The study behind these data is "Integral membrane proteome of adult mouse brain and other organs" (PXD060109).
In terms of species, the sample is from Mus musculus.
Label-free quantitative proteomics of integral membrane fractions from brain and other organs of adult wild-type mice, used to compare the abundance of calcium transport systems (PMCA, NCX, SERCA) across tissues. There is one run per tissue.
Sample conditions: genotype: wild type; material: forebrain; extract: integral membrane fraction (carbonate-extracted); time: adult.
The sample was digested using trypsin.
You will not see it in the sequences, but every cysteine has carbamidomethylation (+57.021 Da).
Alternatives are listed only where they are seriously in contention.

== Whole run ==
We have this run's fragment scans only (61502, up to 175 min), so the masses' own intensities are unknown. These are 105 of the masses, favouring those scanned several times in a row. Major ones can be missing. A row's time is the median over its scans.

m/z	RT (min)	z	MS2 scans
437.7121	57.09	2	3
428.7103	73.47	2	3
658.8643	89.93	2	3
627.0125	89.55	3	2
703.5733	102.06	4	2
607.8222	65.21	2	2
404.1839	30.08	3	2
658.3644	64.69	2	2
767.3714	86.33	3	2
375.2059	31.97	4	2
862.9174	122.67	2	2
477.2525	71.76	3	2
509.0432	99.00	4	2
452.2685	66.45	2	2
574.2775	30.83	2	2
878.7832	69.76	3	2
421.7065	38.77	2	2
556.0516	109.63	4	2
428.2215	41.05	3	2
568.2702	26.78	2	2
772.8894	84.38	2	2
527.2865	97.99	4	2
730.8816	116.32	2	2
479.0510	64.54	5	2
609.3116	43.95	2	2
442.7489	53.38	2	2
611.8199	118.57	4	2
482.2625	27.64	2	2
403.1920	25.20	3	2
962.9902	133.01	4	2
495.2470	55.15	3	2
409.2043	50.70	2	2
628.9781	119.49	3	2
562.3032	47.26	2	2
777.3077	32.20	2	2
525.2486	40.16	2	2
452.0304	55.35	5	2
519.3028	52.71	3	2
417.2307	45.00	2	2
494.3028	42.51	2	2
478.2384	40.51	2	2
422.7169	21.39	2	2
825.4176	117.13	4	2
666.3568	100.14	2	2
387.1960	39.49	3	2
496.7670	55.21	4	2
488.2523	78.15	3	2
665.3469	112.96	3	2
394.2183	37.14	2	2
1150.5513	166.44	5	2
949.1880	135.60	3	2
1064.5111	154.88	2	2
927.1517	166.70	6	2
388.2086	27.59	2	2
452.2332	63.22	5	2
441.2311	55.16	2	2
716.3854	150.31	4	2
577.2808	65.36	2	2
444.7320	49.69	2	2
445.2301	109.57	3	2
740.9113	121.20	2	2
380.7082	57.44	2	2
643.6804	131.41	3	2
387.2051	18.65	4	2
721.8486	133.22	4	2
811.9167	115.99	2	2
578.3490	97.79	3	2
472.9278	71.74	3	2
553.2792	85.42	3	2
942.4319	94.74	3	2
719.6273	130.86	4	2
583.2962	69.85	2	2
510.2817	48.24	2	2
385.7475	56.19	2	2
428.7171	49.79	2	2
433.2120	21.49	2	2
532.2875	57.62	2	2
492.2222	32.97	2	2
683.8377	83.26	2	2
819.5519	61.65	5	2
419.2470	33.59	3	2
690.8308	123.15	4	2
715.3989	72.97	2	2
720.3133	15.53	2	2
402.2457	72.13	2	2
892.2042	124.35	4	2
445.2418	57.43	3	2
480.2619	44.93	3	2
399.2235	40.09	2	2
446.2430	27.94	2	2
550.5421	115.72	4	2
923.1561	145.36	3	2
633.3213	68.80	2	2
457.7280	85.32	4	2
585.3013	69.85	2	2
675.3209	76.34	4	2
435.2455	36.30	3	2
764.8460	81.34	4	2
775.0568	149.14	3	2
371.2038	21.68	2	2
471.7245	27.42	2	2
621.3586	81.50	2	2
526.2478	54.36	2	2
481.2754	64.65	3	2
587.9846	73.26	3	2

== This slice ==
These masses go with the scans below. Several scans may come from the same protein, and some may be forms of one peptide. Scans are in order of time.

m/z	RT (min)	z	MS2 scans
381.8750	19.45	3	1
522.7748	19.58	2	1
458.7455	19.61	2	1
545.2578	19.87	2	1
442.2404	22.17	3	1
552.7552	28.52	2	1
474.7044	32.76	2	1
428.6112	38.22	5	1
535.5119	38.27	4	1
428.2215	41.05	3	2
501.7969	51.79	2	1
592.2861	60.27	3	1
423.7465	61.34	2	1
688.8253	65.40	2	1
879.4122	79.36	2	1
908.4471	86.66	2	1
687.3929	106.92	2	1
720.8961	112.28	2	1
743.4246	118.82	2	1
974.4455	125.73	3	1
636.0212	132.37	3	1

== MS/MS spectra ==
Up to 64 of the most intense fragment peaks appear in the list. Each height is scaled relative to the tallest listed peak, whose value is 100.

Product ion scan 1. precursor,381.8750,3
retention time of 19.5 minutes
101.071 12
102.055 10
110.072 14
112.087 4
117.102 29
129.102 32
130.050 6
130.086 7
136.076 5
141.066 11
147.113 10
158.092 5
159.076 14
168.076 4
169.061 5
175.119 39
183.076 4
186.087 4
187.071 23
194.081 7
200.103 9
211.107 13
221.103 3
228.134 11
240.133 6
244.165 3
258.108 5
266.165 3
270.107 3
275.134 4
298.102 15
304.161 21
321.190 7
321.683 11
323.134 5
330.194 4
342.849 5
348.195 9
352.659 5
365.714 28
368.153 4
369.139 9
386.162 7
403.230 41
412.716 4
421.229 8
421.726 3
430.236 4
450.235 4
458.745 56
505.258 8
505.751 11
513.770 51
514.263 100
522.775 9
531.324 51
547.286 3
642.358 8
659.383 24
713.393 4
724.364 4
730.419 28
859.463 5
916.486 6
Proposed sequence: VQGEAQKVER
How sure: high
Source protein: IQ motif and SEC7 domain-containing protein 2 (Iqsec2, Q5DU25) (or a close relative)
Assigned peaks:
- y1, 175.119
- y2, 304.161
- y3, 403.230
- y4, 531.324
- y4^2+, 266.165
- y5, 659.383
- y5^2+, 330.194
- y6, 730.419
- y6^2+, 365.714
- y7, 859.463
- y7^2+, 430.236
- y8, 916.486
- y8^2+, 458.745
- y9^2+, 522.775
- b2, 228.134
- y1-NH3, 158.092
- y5-NH3, 642.358
- y5-H2O^2+, 321.190
- y5-NH3^2+, 321.683
- y6-NH3, 713.393
- y7-H2O^2+, 421.229
- y7-NH3^2+, 421.726
- y8-NH3^2+, 450.235
- y9-H2O^2+, 513.770
- y9-NH3^2+, 514.263
- b2-NH3, 211.107
- b7-NH3, 724.364
- internal-GE-CO, 159.076
- internal-GE-H2O, 169.061
- internal-QG, 186.087
- internal-GE, 187.071
- internal-AQ, 200.103
- internal-GEA, 258.108
- imm. Q, 101.071
- imm. E, 102.055
- imm. R-NH3, 112.087

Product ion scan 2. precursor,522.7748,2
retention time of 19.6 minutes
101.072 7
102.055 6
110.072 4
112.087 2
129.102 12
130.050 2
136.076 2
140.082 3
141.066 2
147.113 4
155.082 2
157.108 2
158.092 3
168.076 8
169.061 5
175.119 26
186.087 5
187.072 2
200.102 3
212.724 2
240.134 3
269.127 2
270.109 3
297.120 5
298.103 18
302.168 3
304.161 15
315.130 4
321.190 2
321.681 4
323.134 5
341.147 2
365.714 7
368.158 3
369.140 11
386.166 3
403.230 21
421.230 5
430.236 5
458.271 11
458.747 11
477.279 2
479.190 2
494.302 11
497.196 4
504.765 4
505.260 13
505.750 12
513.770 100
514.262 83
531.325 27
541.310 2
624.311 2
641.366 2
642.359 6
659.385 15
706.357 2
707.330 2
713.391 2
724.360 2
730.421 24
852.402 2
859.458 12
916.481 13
Against scan 1, this peptide measures about 99.07 Da lighter. Recurring here: that scan's y4, y5, y6, y6^2+, y7, y7^2+, y8 and y8^2+.
Proposed sequence: QGEAQKVER
How sure: high
Source protein: IQ motif and SEC7 domain-containing protein 2 (Iqsec2, Q5DU25) (or a close relative)
Assigned peaks:
- y1, 175.119
- y2, 304.161
- y3, 403.230
- y4, 531.325
- y5, 659.385
- y6, 730.421
- y6^2+, 365.714
- y7, 859.458
- y7^2+, 430.236
- y8, 916.481
- y8^2+, 458.747
- b2, 186.087
- b3, 315.130
- b4, 386.166
- y1-H2O, 157.108
- y5-H2O, 641.366
- y5-NH3, 642.359
- y5-H2O^2+, 321.190
- y5-NH3^2+, 321.681
- y6-NH3, 713.391
- y7-H2O^2+, 421.230
- b2-H2O, 168.076
- b2-NH3, 169.061
- b3-H2O, 297.120
- b3-NH3, 298.103
- b4-H2O, 368.158
- b4-NH3, 369.140
- b5-NH3, 497.196
- b6-H2O, 624.311
- b7-NH3, 724.360
- a1, 101.072
- a2, 158.092
- precursor-H2O^2+, 513.770
- precursor-NH3^2+, 514.262
- internal-GE, 187.072
- internal-AQ, 200.102
- imm. E, 102.055
- imm. R-NH3, 112.087

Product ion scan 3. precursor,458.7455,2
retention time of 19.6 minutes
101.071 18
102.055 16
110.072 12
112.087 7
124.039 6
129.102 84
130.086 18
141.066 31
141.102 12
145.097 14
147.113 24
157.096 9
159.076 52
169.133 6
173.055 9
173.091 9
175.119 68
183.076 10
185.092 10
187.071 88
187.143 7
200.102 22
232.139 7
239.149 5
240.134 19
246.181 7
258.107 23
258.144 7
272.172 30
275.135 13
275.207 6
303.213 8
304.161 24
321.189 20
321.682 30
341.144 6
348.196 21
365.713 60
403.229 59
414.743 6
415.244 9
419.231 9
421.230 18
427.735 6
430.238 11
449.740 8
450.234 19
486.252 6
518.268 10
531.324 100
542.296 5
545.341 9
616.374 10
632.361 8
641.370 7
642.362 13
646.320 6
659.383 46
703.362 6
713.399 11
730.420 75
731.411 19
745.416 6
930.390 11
Against scan 2, this peptide measures about 128.06 Da lighter. Recurring here: scan 2's y1, y2, y3, y4, y5, y6, y6^2+ and y7^2+. Shifted by that mass: scan 2's b3 to 187.071 (b2 here), b4 to 258.107 (b3 here).
Proposed sequence: GEAQKVER
How sure: high
Source protein: IQ motif and SEC7 domain-containing protein 2 (Iqsec2, Q5DU25) (or a close relative)
Assigned peaks:
- y1, 175.119
- y2, 304.161
- y3, 403.229
- y4, 531.324
- y5, 659.383
- y6, 730.420
- y6^2+, 365.713
- y7^2+, 430.238
- b2, 187.071
- b3, 258.107
- y5-H2O, 641.370
- y5-NH3, 642.362
- y5-H2O^2+, 321.189
- y5-NH3^2+, 321.682
- y6-NH3, 713.399
- y7-H2O^2+, 421.230
- a2, 159.076
- precursor-H2O^2+, 449.740
- precursor-NH3^2+, 450.234
- internal-AQ, 200.102
- imm. Q, 101.071
- imm. E, 102.055
- imm. R-NH3, 112.087

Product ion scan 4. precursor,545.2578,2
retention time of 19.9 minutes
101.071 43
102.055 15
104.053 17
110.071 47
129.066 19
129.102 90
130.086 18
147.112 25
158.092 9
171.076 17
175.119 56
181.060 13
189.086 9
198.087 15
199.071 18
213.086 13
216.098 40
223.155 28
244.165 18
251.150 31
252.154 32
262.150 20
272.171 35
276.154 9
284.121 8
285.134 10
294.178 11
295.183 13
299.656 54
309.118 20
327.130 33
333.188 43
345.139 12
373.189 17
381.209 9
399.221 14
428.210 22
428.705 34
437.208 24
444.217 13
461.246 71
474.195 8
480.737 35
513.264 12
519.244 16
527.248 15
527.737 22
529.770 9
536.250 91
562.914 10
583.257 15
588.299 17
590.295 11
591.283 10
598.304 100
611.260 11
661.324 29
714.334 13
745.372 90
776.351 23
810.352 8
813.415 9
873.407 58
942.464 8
Proposed sequence: ESQFHQASR
How sure: high
Source protein: IQ motif and SEC7 domain-containing protein 2 (Iqsec2, Q5DU25)
Assigned peaks:
- y1, 175.119
- y2, 262.150
- y3, 333.188
- y4, 461.246
- y5, 598.304
- y5^2+, 299.656
- y6, 745.372
- y6^2+, 373.189
- y8^2+, 480.737
- b3, 345.139
- y1-NH3, 158.092
- y4-NH3, 444.217
- y7-H2O^2+, 428.210
- y7-NH3^2+, 428.705
- b2-H2O, 199.071
- b3-H2O, 327.130
- b4-H2O, 474.195
- b5-H2O, 611.260
- b7-H2O, 810.352
- a1, 102.055
- a2, 189.086
- precursor-H2O^2+, 536.250
- internal-SQ-H2O, 198.087
- internal-SQ, 216.098
- internal-FH, 285.134
- imm. Q, 101.071
- imm. H, 110.071

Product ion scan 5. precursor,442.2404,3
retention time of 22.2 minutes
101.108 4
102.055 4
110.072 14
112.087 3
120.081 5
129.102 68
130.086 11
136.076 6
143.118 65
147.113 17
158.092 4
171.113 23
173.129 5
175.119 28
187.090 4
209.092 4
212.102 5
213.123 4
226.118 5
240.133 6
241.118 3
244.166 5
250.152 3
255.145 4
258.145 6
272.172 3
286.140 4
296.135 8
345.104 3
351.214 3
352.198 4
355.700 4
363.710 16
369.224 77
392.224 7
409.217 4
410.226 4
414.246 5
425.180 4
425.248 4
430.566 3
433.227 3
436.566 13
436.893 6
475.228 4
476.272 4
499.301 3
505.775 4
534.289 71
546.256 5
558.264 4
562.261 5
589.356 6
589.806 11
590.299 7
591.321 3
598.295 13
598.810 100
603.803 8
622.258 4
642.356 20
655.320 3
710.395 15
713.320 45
Proposed sequence: KEGGSRPGGPGGIR
How sure: fairly high
Source protein: Gamma-aminobutyric acid receptor subunit delta (Gabrd, P22933)
Assigned peaks:
- y1, 175.119
- y5, 499.301
- y5^2+, 250.152
- y8, 710.395
- y8^2+, 355.700
- y11^2+, 505.775
- y12^2+, 534.289
- y13^2+, 598.810
- b2, 258.145
- y1-NH3, 158.092
- y13-H2O^2+, 589.806
- y13-NH3^2+, 590.299
- b2-H2O, 240.133
- b2-NH3, 241.118
- b6-NH3, 598.295
- a1, 101.108
- precursor-NH3^3+, 436.566
- internal-PGG, 212.102
- imm. E, 102.055
- imm. R-NH3, 112.087

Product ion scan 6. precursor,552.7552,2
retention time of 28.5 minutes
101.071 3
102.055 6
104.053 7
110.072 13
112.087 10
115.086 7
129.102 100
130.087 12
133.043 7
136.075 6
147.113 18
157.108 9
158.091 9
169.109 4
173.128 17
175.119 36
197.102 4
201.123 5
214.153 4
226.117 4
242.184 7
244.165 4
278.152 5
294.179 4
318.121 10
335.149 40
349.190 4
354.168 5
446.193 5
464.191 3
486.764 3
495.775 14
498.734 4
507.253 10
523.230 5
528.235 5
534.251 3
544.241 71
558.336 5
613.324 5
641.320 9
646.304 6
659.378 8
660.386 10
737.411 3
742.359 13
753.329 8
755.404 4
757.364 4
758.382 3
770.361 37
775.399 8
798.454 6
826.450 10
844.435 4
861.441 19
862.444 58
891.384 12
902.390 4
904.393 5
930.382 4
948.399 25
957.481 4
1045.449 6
Proposed sequence: RGPGCLECR
How sure: high
Source protein: IQ motif and SEC7 domain-containing protein 2 (Iqsec2, Q5DU25)
Assigned peaks:
- y1, 175.119
- y2, 335.149
- y3, 464.191
- y7, 891.384
- y7^2+, 446.193
- y8, 948.399
- b5, 528.235
- b6, 641.320
- b7, 770.361
- b8, 930.382
- y1-H2O, 157.108
- y1-NH3, 158.091
- y2-NH3, 318.121
- b2-NH3, 197.102
- b7-NH3, 753.329
- a6, 613.324
- a8, 902.390
- precursor-NH3^2+, 544.241
- imm. E, 102.055
- imm. R-NH3, 112.087
- imm. C(cam), 133.043

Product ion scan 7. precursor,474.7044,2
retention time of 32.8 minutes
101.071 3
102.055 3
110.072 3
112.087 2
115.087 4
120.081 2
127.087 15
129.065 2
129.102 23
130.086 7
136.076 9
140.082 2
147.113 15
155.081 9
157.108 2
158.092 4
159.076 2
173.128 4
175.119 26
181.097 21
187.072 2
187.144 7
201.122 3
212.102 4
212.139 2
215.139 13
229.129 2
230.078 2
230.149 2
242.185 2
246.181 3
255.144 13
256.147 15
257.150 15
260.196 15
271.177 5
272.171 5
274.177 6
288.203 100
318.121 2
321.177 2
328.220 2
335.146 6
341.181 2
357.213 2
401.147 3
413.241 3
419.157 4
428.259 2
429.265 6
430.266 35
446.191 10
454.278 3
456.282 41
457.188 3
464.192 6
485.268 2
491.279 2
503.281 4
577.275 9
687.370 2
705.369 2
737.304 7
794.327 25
Against scan 6, the neutral mass is about 156.10 Da lighter. The peaks in common include that scan's y1, y2, y3 and y7^2+.
Proposed sequence: GPGCLECR
How sure: high
Source protein: IQ motif and SEC7 domain-containing protein 2 (Iqsec2, Q5DU25)
Assigned peaks:
- y1, 175.119
- y2, 335.146
- y3, 464.192
- y4, 577.275
- y5, 737.304
- y6, 794.327
- y7^2+, 446.191
- b2, 155.081
- b3, 212.102
- y1-H2O, 157.108
- y1-NH3, 158.092
- y2-NH3, 318.121
- a2, 127.087
- imm. E, 102.055
- imm. R-NH3, 112.087

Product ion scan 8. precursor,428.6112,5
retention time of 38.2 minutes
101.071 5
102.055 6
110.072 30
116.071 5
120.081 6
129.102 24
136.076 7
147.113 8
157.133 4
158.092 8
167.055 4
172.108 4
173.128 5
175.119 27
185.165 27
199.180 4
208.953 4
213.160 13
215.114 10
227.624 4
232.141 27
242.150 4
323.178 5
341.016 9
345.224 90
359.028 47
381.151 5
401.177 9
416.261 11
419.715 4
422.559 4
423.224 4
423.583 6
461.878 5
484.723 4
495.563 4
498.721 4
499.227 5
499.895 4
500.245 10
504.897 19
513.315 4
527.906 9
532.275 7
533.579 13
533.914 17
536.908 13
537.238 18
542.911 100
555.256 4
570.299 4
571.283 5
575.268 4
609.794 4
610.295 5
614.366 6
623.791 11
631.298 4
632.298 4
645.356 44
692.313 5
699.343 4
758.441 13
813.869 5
Proposed sequence: ERDVAQCHLHHENPALGR
How sure: high
Source protein: IQ motif and SEC7 domain-containing protein 2 (Iqsec2, Q5DU25)
Assigned peaks:
- y1, 175.119
- y2, 232.141
- y3, 345.224
- y4, 416.261
- y5, 513.315
- b3, 401.177
- b4, 500.245
- b5, 571.283
- b6, 699.343
- b8^2+, 498.721
- b9^2+, 555.256
- b10^2+, 623.791
- b11^3+, 461.878
- b12^3+, 504.897
- b13^2+, 813.869
- b13^3+, 542.911
- b14^3+, 575.268
- y1-NH3, 158.092
- y2-NH3, 215.114
- a1, 102.055
- internal-ALG, 242.150
- internal-HEN, 381.151
- imm. Q, 101.071
- imm. H, 110.072
- b8^2+ M+1, 499.227

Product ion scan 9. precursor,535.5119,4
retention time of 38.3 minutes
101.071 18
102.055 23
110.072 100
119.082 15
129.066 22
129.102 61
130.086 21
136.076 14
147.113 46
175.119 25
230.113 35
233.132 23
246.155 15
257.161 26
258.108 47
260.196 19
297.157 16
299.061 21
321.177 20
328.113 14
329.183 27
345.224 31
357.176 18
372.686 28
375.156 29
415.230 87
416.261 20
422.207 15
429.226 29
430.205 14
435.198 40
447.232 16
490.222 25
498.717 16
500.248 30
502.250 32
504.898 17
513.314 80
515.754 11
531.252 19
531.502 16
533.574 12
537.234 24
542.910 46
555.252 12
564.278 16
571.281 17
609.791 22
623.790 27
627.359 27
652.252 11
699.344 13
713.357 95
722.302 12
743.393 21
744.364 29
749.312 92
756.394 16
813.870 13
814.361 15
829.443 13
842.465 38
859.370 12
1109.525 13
The same neutral mass as scan 8, in a different charge state and at about the same time. The peaks in common include scan 8's b10^2+, b12^3+, b13^2+, b13^3+, y1, y3, y4 and y5.
Proposed sequence: ERDVAQCHLHHENPALGR
How sure: high
Source protein: IQ motif and SEC7 domain-containing protein 2 (Iqsec2, Q5DU25)
Assigned peaks:
- y1, 175.119
- y3, 345.224
- y4, 416.261
- y5, 513.314
- y5^2+, 257.161
- y6, 627.359
- y7, 756.394
- y8^2+, 447.232
- y9^2+, 515.754
- b4, 500.248
- b5, 571.281
- b6, 699.344
- b7, 859.370
- b8^2+, 498.717
- b9, 1109.525
- b9^2+, 555.252
- b10^2+, 623.790
- b12^3+, 504.898
- b13^2+, 813.870
- b13^3+, 542.910
- a1, 102.055
- precursor-NH3^4+, 531.252
- imm. Q, 101.071
- imm. H, 110.072
- precursor-NH3^4+ M+1, 531.502
Probable second peptide in the scan: TRGDKGEIPDDMGSK (3+), giving y1 147.113, y4 422.207, b4 430.205, y5 537.234, b7 744.364, y7 749.312

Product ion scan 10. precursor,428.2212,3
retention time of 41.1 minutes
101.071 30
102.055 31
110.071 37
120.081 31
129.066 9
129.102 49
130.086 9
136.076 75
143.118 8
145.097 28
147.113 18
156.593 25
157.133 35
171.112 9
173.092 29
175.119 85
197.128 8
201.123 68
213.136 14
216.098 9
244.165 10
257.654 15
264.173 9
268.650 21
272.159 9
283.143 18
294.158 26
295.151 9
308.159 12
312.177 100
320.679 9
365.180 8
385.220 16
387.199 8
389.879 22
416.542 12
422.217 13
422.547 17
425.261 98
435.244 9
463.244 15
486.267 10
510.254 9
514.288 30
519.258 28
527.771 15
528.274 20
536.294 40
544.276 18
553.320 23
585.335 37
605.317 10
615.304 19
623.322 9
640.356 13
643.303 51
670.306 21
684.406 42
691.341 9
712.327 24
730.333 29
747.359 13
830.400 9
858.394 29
Proposed sequence: DLREESQLHR
How sure: high
Source protein: IQ motif and SEC7 domain-containing protein 2 (Iqsec2, Q5DU25)
Assigned peaks:
- y1, 175.119
- y2, 312.177
- y2^2+, 156.593
- y3, 425.261
- y3^2+, 213.136
- y4, 553.320
- y5, 640.356
- y5^2+, 320.679
- y8^2+, 527.771
- y9^3+, 389.879
- b3, 385.220
- b5, 643.303
- b6, 730.333
- b7, 858.394
- y2-NH3, 295.151
- y4-NH3, 536.294
- y4-NH3^2+, 268.650
- y5-NH3, 623.322
- y8-NH3^2+, 519.258
- b6-H2O, 712.327
- a2, 201.123
- a7, 830.400
- precursor-H2O^3+, 422.217
- precursor-NH3^3+, 422.547
- internal-SQ, 216.098
- internal-LREE, 528.274
- imm. Q, 101.071
- imm. E, 102.055
- imm. H, 110.071

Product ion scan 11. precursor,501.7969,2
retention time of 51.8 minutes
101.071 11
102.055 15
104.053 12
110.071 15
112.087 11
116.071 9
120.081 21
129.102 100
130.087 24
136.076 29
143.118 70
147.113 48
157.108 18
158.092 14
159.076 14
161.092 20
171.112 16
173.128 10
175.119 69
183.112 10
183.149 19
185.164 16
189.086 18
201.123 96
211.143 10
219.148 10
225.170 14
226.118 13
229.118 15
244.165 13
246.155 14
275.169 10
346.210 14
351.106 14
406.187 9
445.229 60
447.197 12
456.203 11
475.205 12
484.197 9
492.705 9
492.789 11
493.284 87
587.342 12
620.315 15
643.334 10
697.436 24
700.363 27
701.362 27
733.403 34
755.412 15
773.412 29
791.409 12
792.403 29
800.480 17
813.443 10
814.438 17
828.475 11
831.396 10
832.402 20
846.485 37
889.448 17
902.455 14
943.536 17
Proposed sequence: RIILSNMR
How sure: high
Source protein: IQ motif and SEC7 domain-containing protein 2 (Iqsec2, Q5DU25)
Assigned peaks:
- y1, 175.119
- y5, 620.315
- y6, 733.403
- y7, 846.485
- b6, 697.436
- b7, 828.475
- y1-H2O, 157.108
- y1-NH3, 158.092
- a7, 800.480
- precursor-H2O^2+, 492.789
- precursor-NH3^2+, 493.284
- imm. M, 104.053
- imm. R-NH3, 112.087
Probable second peptide in the scan: DLEDKEGEIQAGAK (3+), giving y1 147.113, b2 229.118, y3 275.169, y4 346.210, y8 773.412, y9 902.455

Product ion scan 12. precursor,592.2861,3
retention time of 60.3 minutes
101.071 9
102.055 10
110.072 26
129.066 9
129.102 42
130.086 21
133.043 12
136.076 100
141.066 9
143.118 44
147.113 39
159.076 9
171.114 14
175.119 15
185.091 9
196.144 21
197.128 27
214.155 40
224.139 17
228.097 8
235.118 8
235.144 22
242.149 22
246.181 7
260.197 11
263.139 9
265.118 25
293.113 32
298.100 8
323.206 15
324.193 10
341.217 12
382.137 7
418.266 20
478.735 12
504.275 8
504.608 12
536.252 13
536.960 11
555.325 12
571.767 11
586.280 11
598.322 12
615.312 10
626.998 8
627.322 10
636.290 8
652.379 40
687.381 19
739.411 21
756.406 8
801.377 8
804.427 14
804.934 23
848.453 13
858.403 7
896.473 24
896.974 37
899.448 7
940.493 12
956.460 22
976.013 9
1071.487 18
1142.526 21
Proposed sequence: QLVYEADGCSPHGTLK
How sure: high
Source protein: IQ motif and SEC7 domain-containing protein 2 (Iqsec2, Q5DU25)
Assigned peaks:
- y1, 147.113
- y2, 260.197
- y4, 418.266
- y5, 555.325
- y6, 652.379
- y7, 739.411
- y8, 899.448
- y9, 956.460
- y9^2+, 478.735
- y10, 1071.487
- y10^2+, 536.252
- y11, 1142.526
- y11^2+, 571.767
- y12^2+, 636.290
- b2, 242.149
- b3, 341.217
- b4, 504.275
- y1-H2O, 129.102
- y1-NH3, 130.086
- b2-H2O, 224.139
- b3-H2O, 323.206
- b3-NH3, 324.193
- b5-H2O, 615.312
- b7-H2O, 801.377
- b8-H2O, 858.403
- a1, 101.071
- a2, 214.155
- precursor-H2O^3+, 586.280
- internal-GT-H2O, 141.066
- internal-GT, 159.076
- internal-SP, 185.091
- internal-PH, 235.118
- internal-VY-CO, 235.144
- internal-VY, 263.139
- internal-YE-CO, 265.118
- internal-YE, 293.113
- imm. E, 102.055
- imm. H, 110.072
- imm. C(cam), 133.043
- imm. Y, 136.076

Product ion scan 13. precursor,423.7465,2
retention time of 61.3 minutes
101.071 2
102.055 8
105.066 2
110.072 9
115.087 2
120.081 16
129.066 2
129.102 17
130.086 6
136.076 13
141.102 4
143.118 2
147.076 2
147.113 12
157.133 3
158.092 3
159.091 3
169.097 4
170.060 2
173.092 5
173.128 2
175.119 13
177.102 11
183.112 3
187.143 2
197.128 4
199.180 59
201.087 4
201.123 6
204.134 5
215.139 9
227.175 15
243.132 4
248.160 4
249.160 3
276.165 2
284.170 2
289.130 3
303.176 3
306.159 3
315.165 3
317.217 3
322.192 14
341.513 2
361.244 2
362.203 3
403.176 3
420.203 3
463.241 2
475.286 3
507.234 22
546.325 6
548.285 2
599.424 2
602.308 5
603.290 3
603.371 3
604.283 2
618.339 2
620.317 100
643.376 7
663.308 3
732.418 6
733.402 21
Compared with scan 11, the neutral mass is about 156.10 Da lighter. The peaks in common include scan 11's y1, y5 and y6.
Proposed sequence: IILSNMR
How sure: high
Source protein: IQ motif and SEC7 domain-containing protein 2 (Iqsec2, Q5DU25)
Assigned peaks:
- y1, 175.119
- y2, 306.159
- y3, 420.203
- y4, 507.234
- y5, 620.317
- y6, 733.402
- b2, 227.175
- y1-NH3, 158.092
- y2-NH3, 289.130
- y3-NH3, 403.176
- y5-H2O, 602.308
- y5-NH3, 603.290
- a2, 199.180
- internal-LS-CO, 173.128
- internal-LS-H2O, 183.112
- internal-LS, 201.123
- internal-LSN, 315.165

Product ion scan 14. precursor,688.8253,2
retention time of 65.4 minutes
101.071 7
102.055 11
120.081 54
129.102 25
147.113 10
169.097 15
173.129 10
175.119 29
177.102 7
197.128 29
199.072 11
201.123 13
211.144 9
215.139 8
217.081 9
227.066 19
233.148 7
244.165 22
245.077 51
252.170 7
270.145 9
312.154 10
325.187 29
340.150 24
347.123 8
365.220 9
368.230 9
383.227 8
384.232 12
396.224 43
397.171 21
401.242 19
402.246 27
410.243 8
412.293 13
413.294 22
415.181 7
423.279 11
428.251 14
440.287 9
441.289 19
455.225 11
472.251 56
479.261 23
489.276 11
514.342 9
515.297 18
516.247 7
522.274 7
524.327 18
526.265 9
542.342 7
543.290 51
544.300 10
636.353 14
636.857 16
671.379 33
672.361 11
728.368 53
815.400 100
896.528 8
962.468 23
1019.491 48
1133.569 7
Proposed sequence: EDLGFSGQAPAER
How sure: high
Source protein: Prosaposin receptor GPR37 (Gpr37, Q9QY42)
Assigned peaks:
- y1, 175.119
- y4, 472.251
- y5, 543.290
- y7, 728.368
- y8, 815.400
- y9, 962.468
- y10, 1019.491
- b2, 245.077
- b4, 415.181
- y4-NH3, 455.225
- y5-NH3, 526.265
- b2-H2O, 227.066
- b3-H2O, 340.150
- b4-H2O, 397.171
- a1, 102.055
- a2, 217.081
- internal-AP, 169.097
- imm. Q, 101.071
- imm. F, 120.081

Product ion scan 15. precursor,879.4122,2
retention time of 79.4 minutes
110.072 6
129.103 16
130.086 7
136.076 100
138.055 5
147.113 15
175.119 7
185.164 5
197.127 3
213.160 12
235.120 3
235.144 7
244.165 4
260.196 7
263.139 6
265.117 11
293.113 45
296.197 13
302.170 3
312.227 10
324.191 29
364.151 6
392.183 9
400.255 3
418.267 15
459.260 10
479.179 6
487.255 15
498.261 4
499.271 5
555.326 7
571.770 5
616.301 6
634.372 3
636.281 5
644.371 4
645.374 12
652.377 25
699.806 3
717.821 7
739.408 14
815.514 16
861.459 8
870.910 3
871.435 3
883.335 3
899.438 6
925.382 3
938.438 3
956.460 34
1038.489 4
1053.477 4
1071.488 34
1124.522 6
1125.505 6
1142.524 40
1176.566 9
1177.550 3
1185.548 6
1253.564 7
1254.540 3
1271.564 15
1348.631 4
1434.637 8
Relative to scan 12, this peptide measures about 17.03 Da lighter. Recurring here: scan 12's y6, y7, y8, y9, y10, y11, y11^2+ and y12^2+. Moved by the same mass: that scan's b3 to 324.191, b4 to 487.255.
Proposed sequence: [Gln->pyro-Glu]-QLVYEADGCSPHGTLK
How sure: high
Source protein: IQ motif and SEC7 domain-containing protein 2 (Iqsec2, Q5DU25)
Assigned peaks:
- y1, 147.113
- y2, 260.196
- y4, 418.267
- y5, 555.326
- y6, 652.377
- y7, 739.408
- y8, 899.438
- y9, 956.460
- y10, 1071.488
- y11, 1142.524
- y11^2+, 571.770
- y12, 1271.564
- y12^2+, 636.281
- y13, 1434.637
- y13^2+, 717.821
- b3, 324.191
- b4, 487.255
- b5, 616.301
- y1-H2O, 129.103
- y1-NH3, 130.086
- y4-H2O, 400.255
- y6-H2O, 634.372
- y10-H2O, 1053.477
- y11-H2O, 1124.522
- y11-NH3, 1125.505
- y12-H2O, 1253.564
- y12-NH3, 1254.540
- a2, 197.127
- a3, 296.197
- a4, 459.260
- internal-LV-CO, 185.164
- internal-LV, 213.160
- internal-PH, 235.120
- internal-VY-CO, 235.144
- internal-VY, 263.139
- internal-YE-CO, 265.117
- internal-YE, 293.113
- internal-YEA, 364.151
- internal-VYE, 392.183
- internal-YEAD, 479.179
- imm. H, 110.072
- imm. Y, 136.076

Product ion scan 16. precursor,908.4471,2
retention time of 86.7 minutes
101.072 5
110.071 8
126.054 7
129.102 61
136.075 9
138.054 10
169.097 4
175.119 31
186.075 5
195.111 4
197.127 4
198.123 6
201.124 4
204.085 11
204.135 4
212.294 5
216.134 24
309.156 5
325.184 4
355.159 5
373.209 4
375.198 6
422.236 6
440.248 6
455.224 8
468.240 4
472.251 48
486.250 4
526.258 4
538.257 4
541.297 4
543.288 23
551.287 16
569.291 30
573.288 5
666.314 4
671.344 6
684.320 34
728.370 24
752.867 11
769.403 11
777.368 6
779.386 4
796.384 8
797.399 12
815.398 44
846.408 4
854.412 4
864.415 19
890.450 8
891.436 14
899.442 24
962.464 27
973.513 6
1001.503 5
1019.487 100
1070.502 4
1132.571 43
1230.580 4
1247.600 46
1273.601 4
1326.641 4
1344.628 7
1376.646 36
Relative to scan 14, this peptide measures about 439.24 Da heavier. Recurring here: scan 14's y1, y4, y5, y7, y8, y9 and y10. Moved by the same mass: that scan's b2 to 684.320 (b6 here), b4 to 854.412 (b8 here).
Proposed sequence: [Gln->pyro-Glu]-QLSKEDLGFSGQAPAER
How sure: high
Source protein: Prosaposin receptor GPR37 (Gpr37, Q9QY42)
Assigned peaks:
- y1, 175.119
- y3, 375.198
- y4, 472.251
- y5, 543.288
- y6, 671.344
- y7, 728.370
- y8, 815.398
- y9, 962.464
- y10, 1019.487
- y11, 1132.571
- y12, 1247.600
- y13, 1376.646
- y14^2+, 752.867
- y15^2+, 796.384
- b4, 440.248
- b5, 569.291
- b6, 684.320
- b7, 797.399
- b8, 854.412
- b9, 1001.503
- b12, 1273.601
- b13, 1344.628
- y4-NH3, 455.224
- y5-NH3, 526.258
- y12-NH3, 1230.580
- b4-H2O, 422.236
- b5-H2O, 551.287
- b6-H2O, 666.314
- b7-H2O, 779.386
- b10-H2O, 1070.502
- b13-H2O, 1326.641
- a2, 197.127
- a5, 541.297
- a7, 769.403
- precursor-H2O^2+, 899.442
- internal-AP, 169.097
- internal-SK-H2O, 198.123
- internal-LS, 201.124
- internal-SK, 216.134
- internal-KEDL, 486.250
- imm. Q, 101.072

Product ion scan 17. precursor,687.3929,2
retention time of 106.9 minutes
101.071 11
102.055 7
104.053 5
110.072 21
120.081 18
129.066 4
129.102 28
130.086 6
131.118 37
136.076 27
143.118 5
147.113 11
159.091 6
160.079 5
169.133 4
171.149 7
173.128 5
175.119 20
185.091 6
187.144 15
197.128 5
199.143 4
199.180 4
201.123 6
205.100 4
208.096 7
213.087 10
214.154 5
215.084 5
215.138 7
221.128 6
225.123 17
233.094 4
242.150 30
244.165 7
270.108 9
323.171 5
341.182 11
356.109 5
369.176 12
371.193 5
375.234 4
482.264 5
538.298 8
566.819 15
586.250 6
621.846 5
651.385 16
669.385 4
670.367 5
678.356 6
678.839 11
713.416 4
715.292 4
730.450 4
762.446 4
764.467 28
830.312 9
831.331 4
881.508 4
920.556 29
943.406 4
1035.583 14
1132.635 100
Proposed sequence: LQPDGVILYSIR
How sure: high
Source protein: Gamma-aminobutyric acid receptor subunit delta (Gabrd, P22933)
Assigned peaks:
- y1, 175.119
- y3, 375.234
- y4, 538.298
- y5, 651.385
- y6, 764.467
- y8, 920.556
- y9, 1035.583
- y10, 1132.635
- y10^2+, 566.819
- b2, 242.150
- y11-H2O^2+, 621.846
- b2-NH3, 225.123
- a2, 214.154
- internal-SI-CO, 173.128
- internal-PD-CO, 185.091
- internal-SI, 201.123
- internal-PD, 213.087
- internal-PDG, 270.108
- internal-PDGV, 369.176
- internal-PDGVI, 482.264
- imm. Q, 101.071
- imm. Y, 136.076

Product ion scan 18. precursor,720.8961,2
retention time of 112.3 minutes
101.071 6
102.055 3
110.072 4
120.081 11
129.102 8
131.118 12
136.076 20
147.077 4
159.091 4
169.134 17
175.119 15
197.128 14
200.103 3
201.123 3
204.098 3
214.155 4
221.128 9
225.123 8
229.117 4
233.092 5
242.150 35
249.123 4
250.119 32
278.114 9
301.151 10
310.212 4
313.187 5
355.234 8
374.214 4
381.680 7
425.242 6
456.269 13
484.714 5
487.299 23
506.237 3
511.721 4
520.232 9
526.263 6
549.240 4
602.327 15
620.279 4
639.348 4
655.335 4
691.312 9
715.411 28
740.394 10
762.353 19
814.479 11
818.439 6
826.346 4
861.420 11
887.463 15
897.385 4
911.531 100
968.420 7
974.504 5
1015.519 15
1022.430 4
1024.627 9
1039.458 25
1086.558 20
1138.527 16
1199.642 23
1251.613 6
Proposed sequence: LQLAQFTITSYR
How sure: high
Source protein: Gamma-aminobutyric acid receptor subunit delta (Gabrd, P22933)
Assigned peaks:
- y1, 175.119
- y4, 526.263
- y5, 639.348
- y6, 740.394
- y7, 887.463
- y8, 1015.519
- y9, 1086.558
- y10, 1199.642
- b2, 242.150
- b3, 355.234
- b2-NH3, 225.123
- a2, 214.155
- internal-QLA, 313.187
- imm. Q, 101.071
- imm. F, 120.081
- imm. Y, 136.076
Probable second peptide in the scan: NYPEGHQAAAVLPVLDLAQR (3+), giving b2 278.114, y3 374.214, y4 487.299, y5 602.327, y6 715.411, y7 814.479, b7 826.346, b8 897.385, y8 911.531, b9 968.420, b10 1039.458, b11 1138.527, b12 1251.613

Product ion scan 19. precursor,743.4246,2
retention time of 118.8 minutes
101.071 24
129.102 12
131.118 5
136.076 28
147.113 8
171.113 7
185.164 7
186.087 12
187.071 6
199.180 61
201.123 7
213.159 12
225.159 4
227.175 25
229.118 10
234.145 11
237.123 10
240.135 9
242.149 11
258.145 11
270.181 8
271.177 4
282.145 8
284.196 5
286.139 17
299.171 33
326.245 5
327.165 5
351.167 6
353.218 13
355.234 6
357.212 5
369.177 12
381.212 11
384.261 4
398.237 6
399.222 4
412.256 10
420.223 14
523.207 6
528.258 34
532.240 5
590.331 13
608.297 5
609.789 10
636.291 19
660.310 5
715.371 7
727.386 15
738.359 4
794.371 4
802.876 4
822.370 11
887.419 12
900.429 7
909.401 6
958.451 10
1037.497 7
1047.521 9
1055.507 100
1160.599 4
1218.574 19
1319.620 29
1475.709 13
Proposed sequence: VLIIFNAPSLQDR
How sure: low
Source protein: IQ motif and SEC7 domain-containing protein 2 (Iqsec2, Q5DU25), if the peptide is right
Assigned peaks:
- y6, 715.371
- y9, 1047.521
- y10, 1160.599
- b2, 213.159
- b3, 326.245
- a2, 185.164
- imm. Q, 101.071
Probable second peptide in the scan: ILQGLVEGVTYPACHGIWSK (3+), giving y1 147.113, b2 227.175, y2 234.145, b3 355.234, b4 412.256, y3 420.223, y5 590.331, y6 727.386, y7 887.419, y8 958.451, y9 1055.507, y10 1218.574, y11 1319.620, y13 1475.709

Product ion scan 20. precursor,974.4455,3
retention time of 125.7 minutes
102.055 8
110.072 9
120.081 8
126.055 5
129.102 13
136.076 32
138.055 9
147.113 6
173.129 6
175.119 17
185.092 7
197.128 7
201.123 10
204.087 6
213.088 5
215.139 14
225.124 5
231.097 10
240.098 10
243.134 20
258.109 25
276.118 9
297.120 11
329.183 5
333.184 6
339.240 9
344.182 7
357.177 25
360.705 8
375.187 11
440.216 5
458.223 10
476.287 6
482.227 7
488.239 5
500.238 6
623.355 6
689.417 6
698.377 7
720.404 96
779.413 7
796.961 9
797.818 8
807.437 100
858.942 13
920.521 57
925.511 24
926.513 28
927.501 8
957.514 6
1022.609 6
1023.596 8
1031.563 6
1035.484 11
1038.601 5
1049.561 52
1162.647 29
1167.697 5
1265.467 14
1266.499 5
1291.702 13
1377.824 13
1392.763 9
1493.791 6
Proposed sequence: SSTVTSDDNDNEYTTELELSPFSTIR
How sure: high
Source protein: Prosaposin receptor GPR37 (Gpr37, Q9QY42)
Assigned peaks:
- y1, 175.119
- y4, 476.287
- y5, 623.355
- y6, 720.404
- y6^2+, 360.705
- y7, 807.437
- y8, 920.521
- y9, 1049.561
- y10, 1162.647
- y11, 1291.702
- y13, 1493.791
- b3, 276.118
- b4, 375.187
- b12, 1265.467
- y9-H2O, 1031.563
- b3-H2O, 258.109
- b4-H2O, 357.177
- b5-H2O, 458.223
- internal-TV-CO, 173.129
- internal-SP, 185.092
- internal-TI-H2O, 197.128
- internal-TV, 201.123
- internal-TE-H2O, 213.088
- internal-TI, 215.139
- internal-EL-H2O, 225.124
- internal-TE, 231.097
- internal-EL, 243.134
- internal-TEL, 344.182
- imm. E, 102.055
- imm. F, 120.081
- imm. Y, 136.076

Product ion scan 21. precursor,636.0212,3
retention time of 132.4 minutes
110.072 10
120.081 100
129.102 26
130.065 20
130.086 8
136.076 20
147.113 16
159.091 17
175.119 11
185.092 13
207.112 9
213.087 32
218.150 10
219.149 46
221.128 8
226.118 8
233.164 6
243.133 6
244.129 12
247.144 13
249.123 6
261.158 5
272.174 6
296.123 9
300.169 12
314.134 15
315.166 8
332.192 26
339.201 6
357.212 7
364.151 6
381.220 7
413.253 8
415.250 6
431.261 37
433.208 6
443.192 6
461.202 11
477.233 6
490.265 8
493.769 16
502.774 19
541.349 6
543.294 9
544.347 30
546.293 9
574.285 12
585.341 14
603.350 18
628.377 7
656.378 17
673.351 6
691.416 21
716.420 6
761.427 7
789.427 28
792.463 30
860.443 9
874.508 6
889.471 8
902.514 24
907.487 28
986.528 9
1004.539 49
Proposed sequence: FVDKLWLPDTFIVNAK
How sure: high
Source protein: Gamma-aminobutyric acid receptor subunit delta (Gabrd, P22933)
Assigned peaks:
- y1, 147.113
- y2, 218.150
- y3, 332.192
- y4, 431.261
- y5, 544.347
- y6, 691.416
- y7, 792.463
- y8, 907.487
- y9, 1004.539
- y9^2+, 502.774
- b2, 247.144
- b4, 490.265
- b5, 603.350
- b6, 789.427
- b7, 902.514
- y1-H2O, 129.102
- y1-NH3, 130.086
- y3-NH3, 315.166
- y4-H2O, 413.253
- y8-H2O, 889.471
- y9-H2O, 986.528
- y9-H2O^2+, 493.769
- b5-H2O, 585.341
- b11-NH3^2+, 673.351
- a2, 219.149
- internal-PD-CO, 185.092
- internal-PD, 213.087
- internal-TF-CO, 221.128
- internal-FI-CO, 233.164
- internal-DK, 244.129
- internal-TF, 249.123
- internal-FI, 261.158
- internal-LW-CO, 272.174
- internal-PDT-H2O, 296.123
- internal-LW, 300.169
- internal-PDT, 314.134
- internal-DKL, 357.212
- internal-DTF, 364.151
- internal-PDTF, 461.202
- internal-DTFI, 477.233
- internal-KLWL, 541.349
- internal-DKLW, 543.294
- internal-PDTFI, 574.285
- imm. F, 120.081
- imm. W, 159.091

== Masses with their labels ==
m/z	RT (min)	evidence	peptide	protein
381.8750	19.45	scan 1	VQGEAQKVER	Iqsec2 (or a close relative)
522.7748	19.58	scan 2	QGEAQKVER	Iqsec2 (or a close relative)
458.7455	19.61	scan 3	GEAQKVER	Iqsec2 (or a close relative)
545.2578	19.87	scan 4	ESQFHQASR	Iqsec2
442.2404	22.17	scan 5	KEGGSRPGGPGGIR	Gabrd
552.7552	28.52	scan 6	RGPGCLECR	Iqsec2
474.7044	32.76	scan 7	GPGCLECR	Iqsec2
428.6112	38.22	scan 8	ERDVAQCHLHHENPALGR	Iqsec2
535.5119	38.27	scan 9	ERDVAQCHLHHENPALGR	Iqsec2
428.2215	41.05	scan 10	DLREESQLHR	Iqsec2
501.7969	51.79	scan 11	RIILSNMR	Iqsec2
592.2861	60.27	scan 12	QLVYEADGCSPHGTLK	Iqsec2
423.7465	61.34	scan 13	IILSNMR	Iqsec2
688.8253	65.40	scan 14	EDLGFSGQAPAER	Gpr37
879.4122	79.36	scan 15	[Gln->pyro-Glu]-QLVYEADGCSPHGTLK	Iqsec2
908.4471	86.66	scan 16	[Gln->pyro-Glu]-QLSKEDLGFSGQAPAER	Gpr37
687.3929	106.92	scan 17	LQPDGVILYSIR	Gabrd
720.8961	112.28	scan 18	LQLAQFTITSYR	Gabrd
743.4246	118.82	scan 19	VLIIFNAPSLQDR (uncertain)	Iqsec2, if the peptide is right
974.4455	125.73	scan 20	SSTVTSDDNDNEYTTELELSPFSTIR	Gpr37
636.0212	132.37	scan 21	FVDKLWLPDTFIVNAK	Gabrd

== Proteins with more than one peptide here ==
- Scans 1, 2, 3, 4, 6, 7, 8, 9, 10, 11, 12, 13 and 15: 11 peptides of IQ motif and SEC7 domain-containing protein 2 (Iqsec2, Q5DU25). These scans cover residues 60-69, 104-112, 151-168, 372-379, 564-572, 608-623 and 836-845 of its 1478 residues. 3 of the peptides could also come from a close relative. Scan 19 may belong here too.
- Scans 5, 17, 18 and 21: 4 peptides of Gamma-aminobutyric acid receptor subunit delta (Gabrd, P22933). These scans cover residues 115-130, 146-157, 209-220 and 400-413 of its 449 residues.
- Scans 14, 16 and 20: 3 peptides of Prosaposin receptor GPR37 (Gpr37, Q9QY42). These scans cover residues 389-405 and 562-587 of its 600 residues.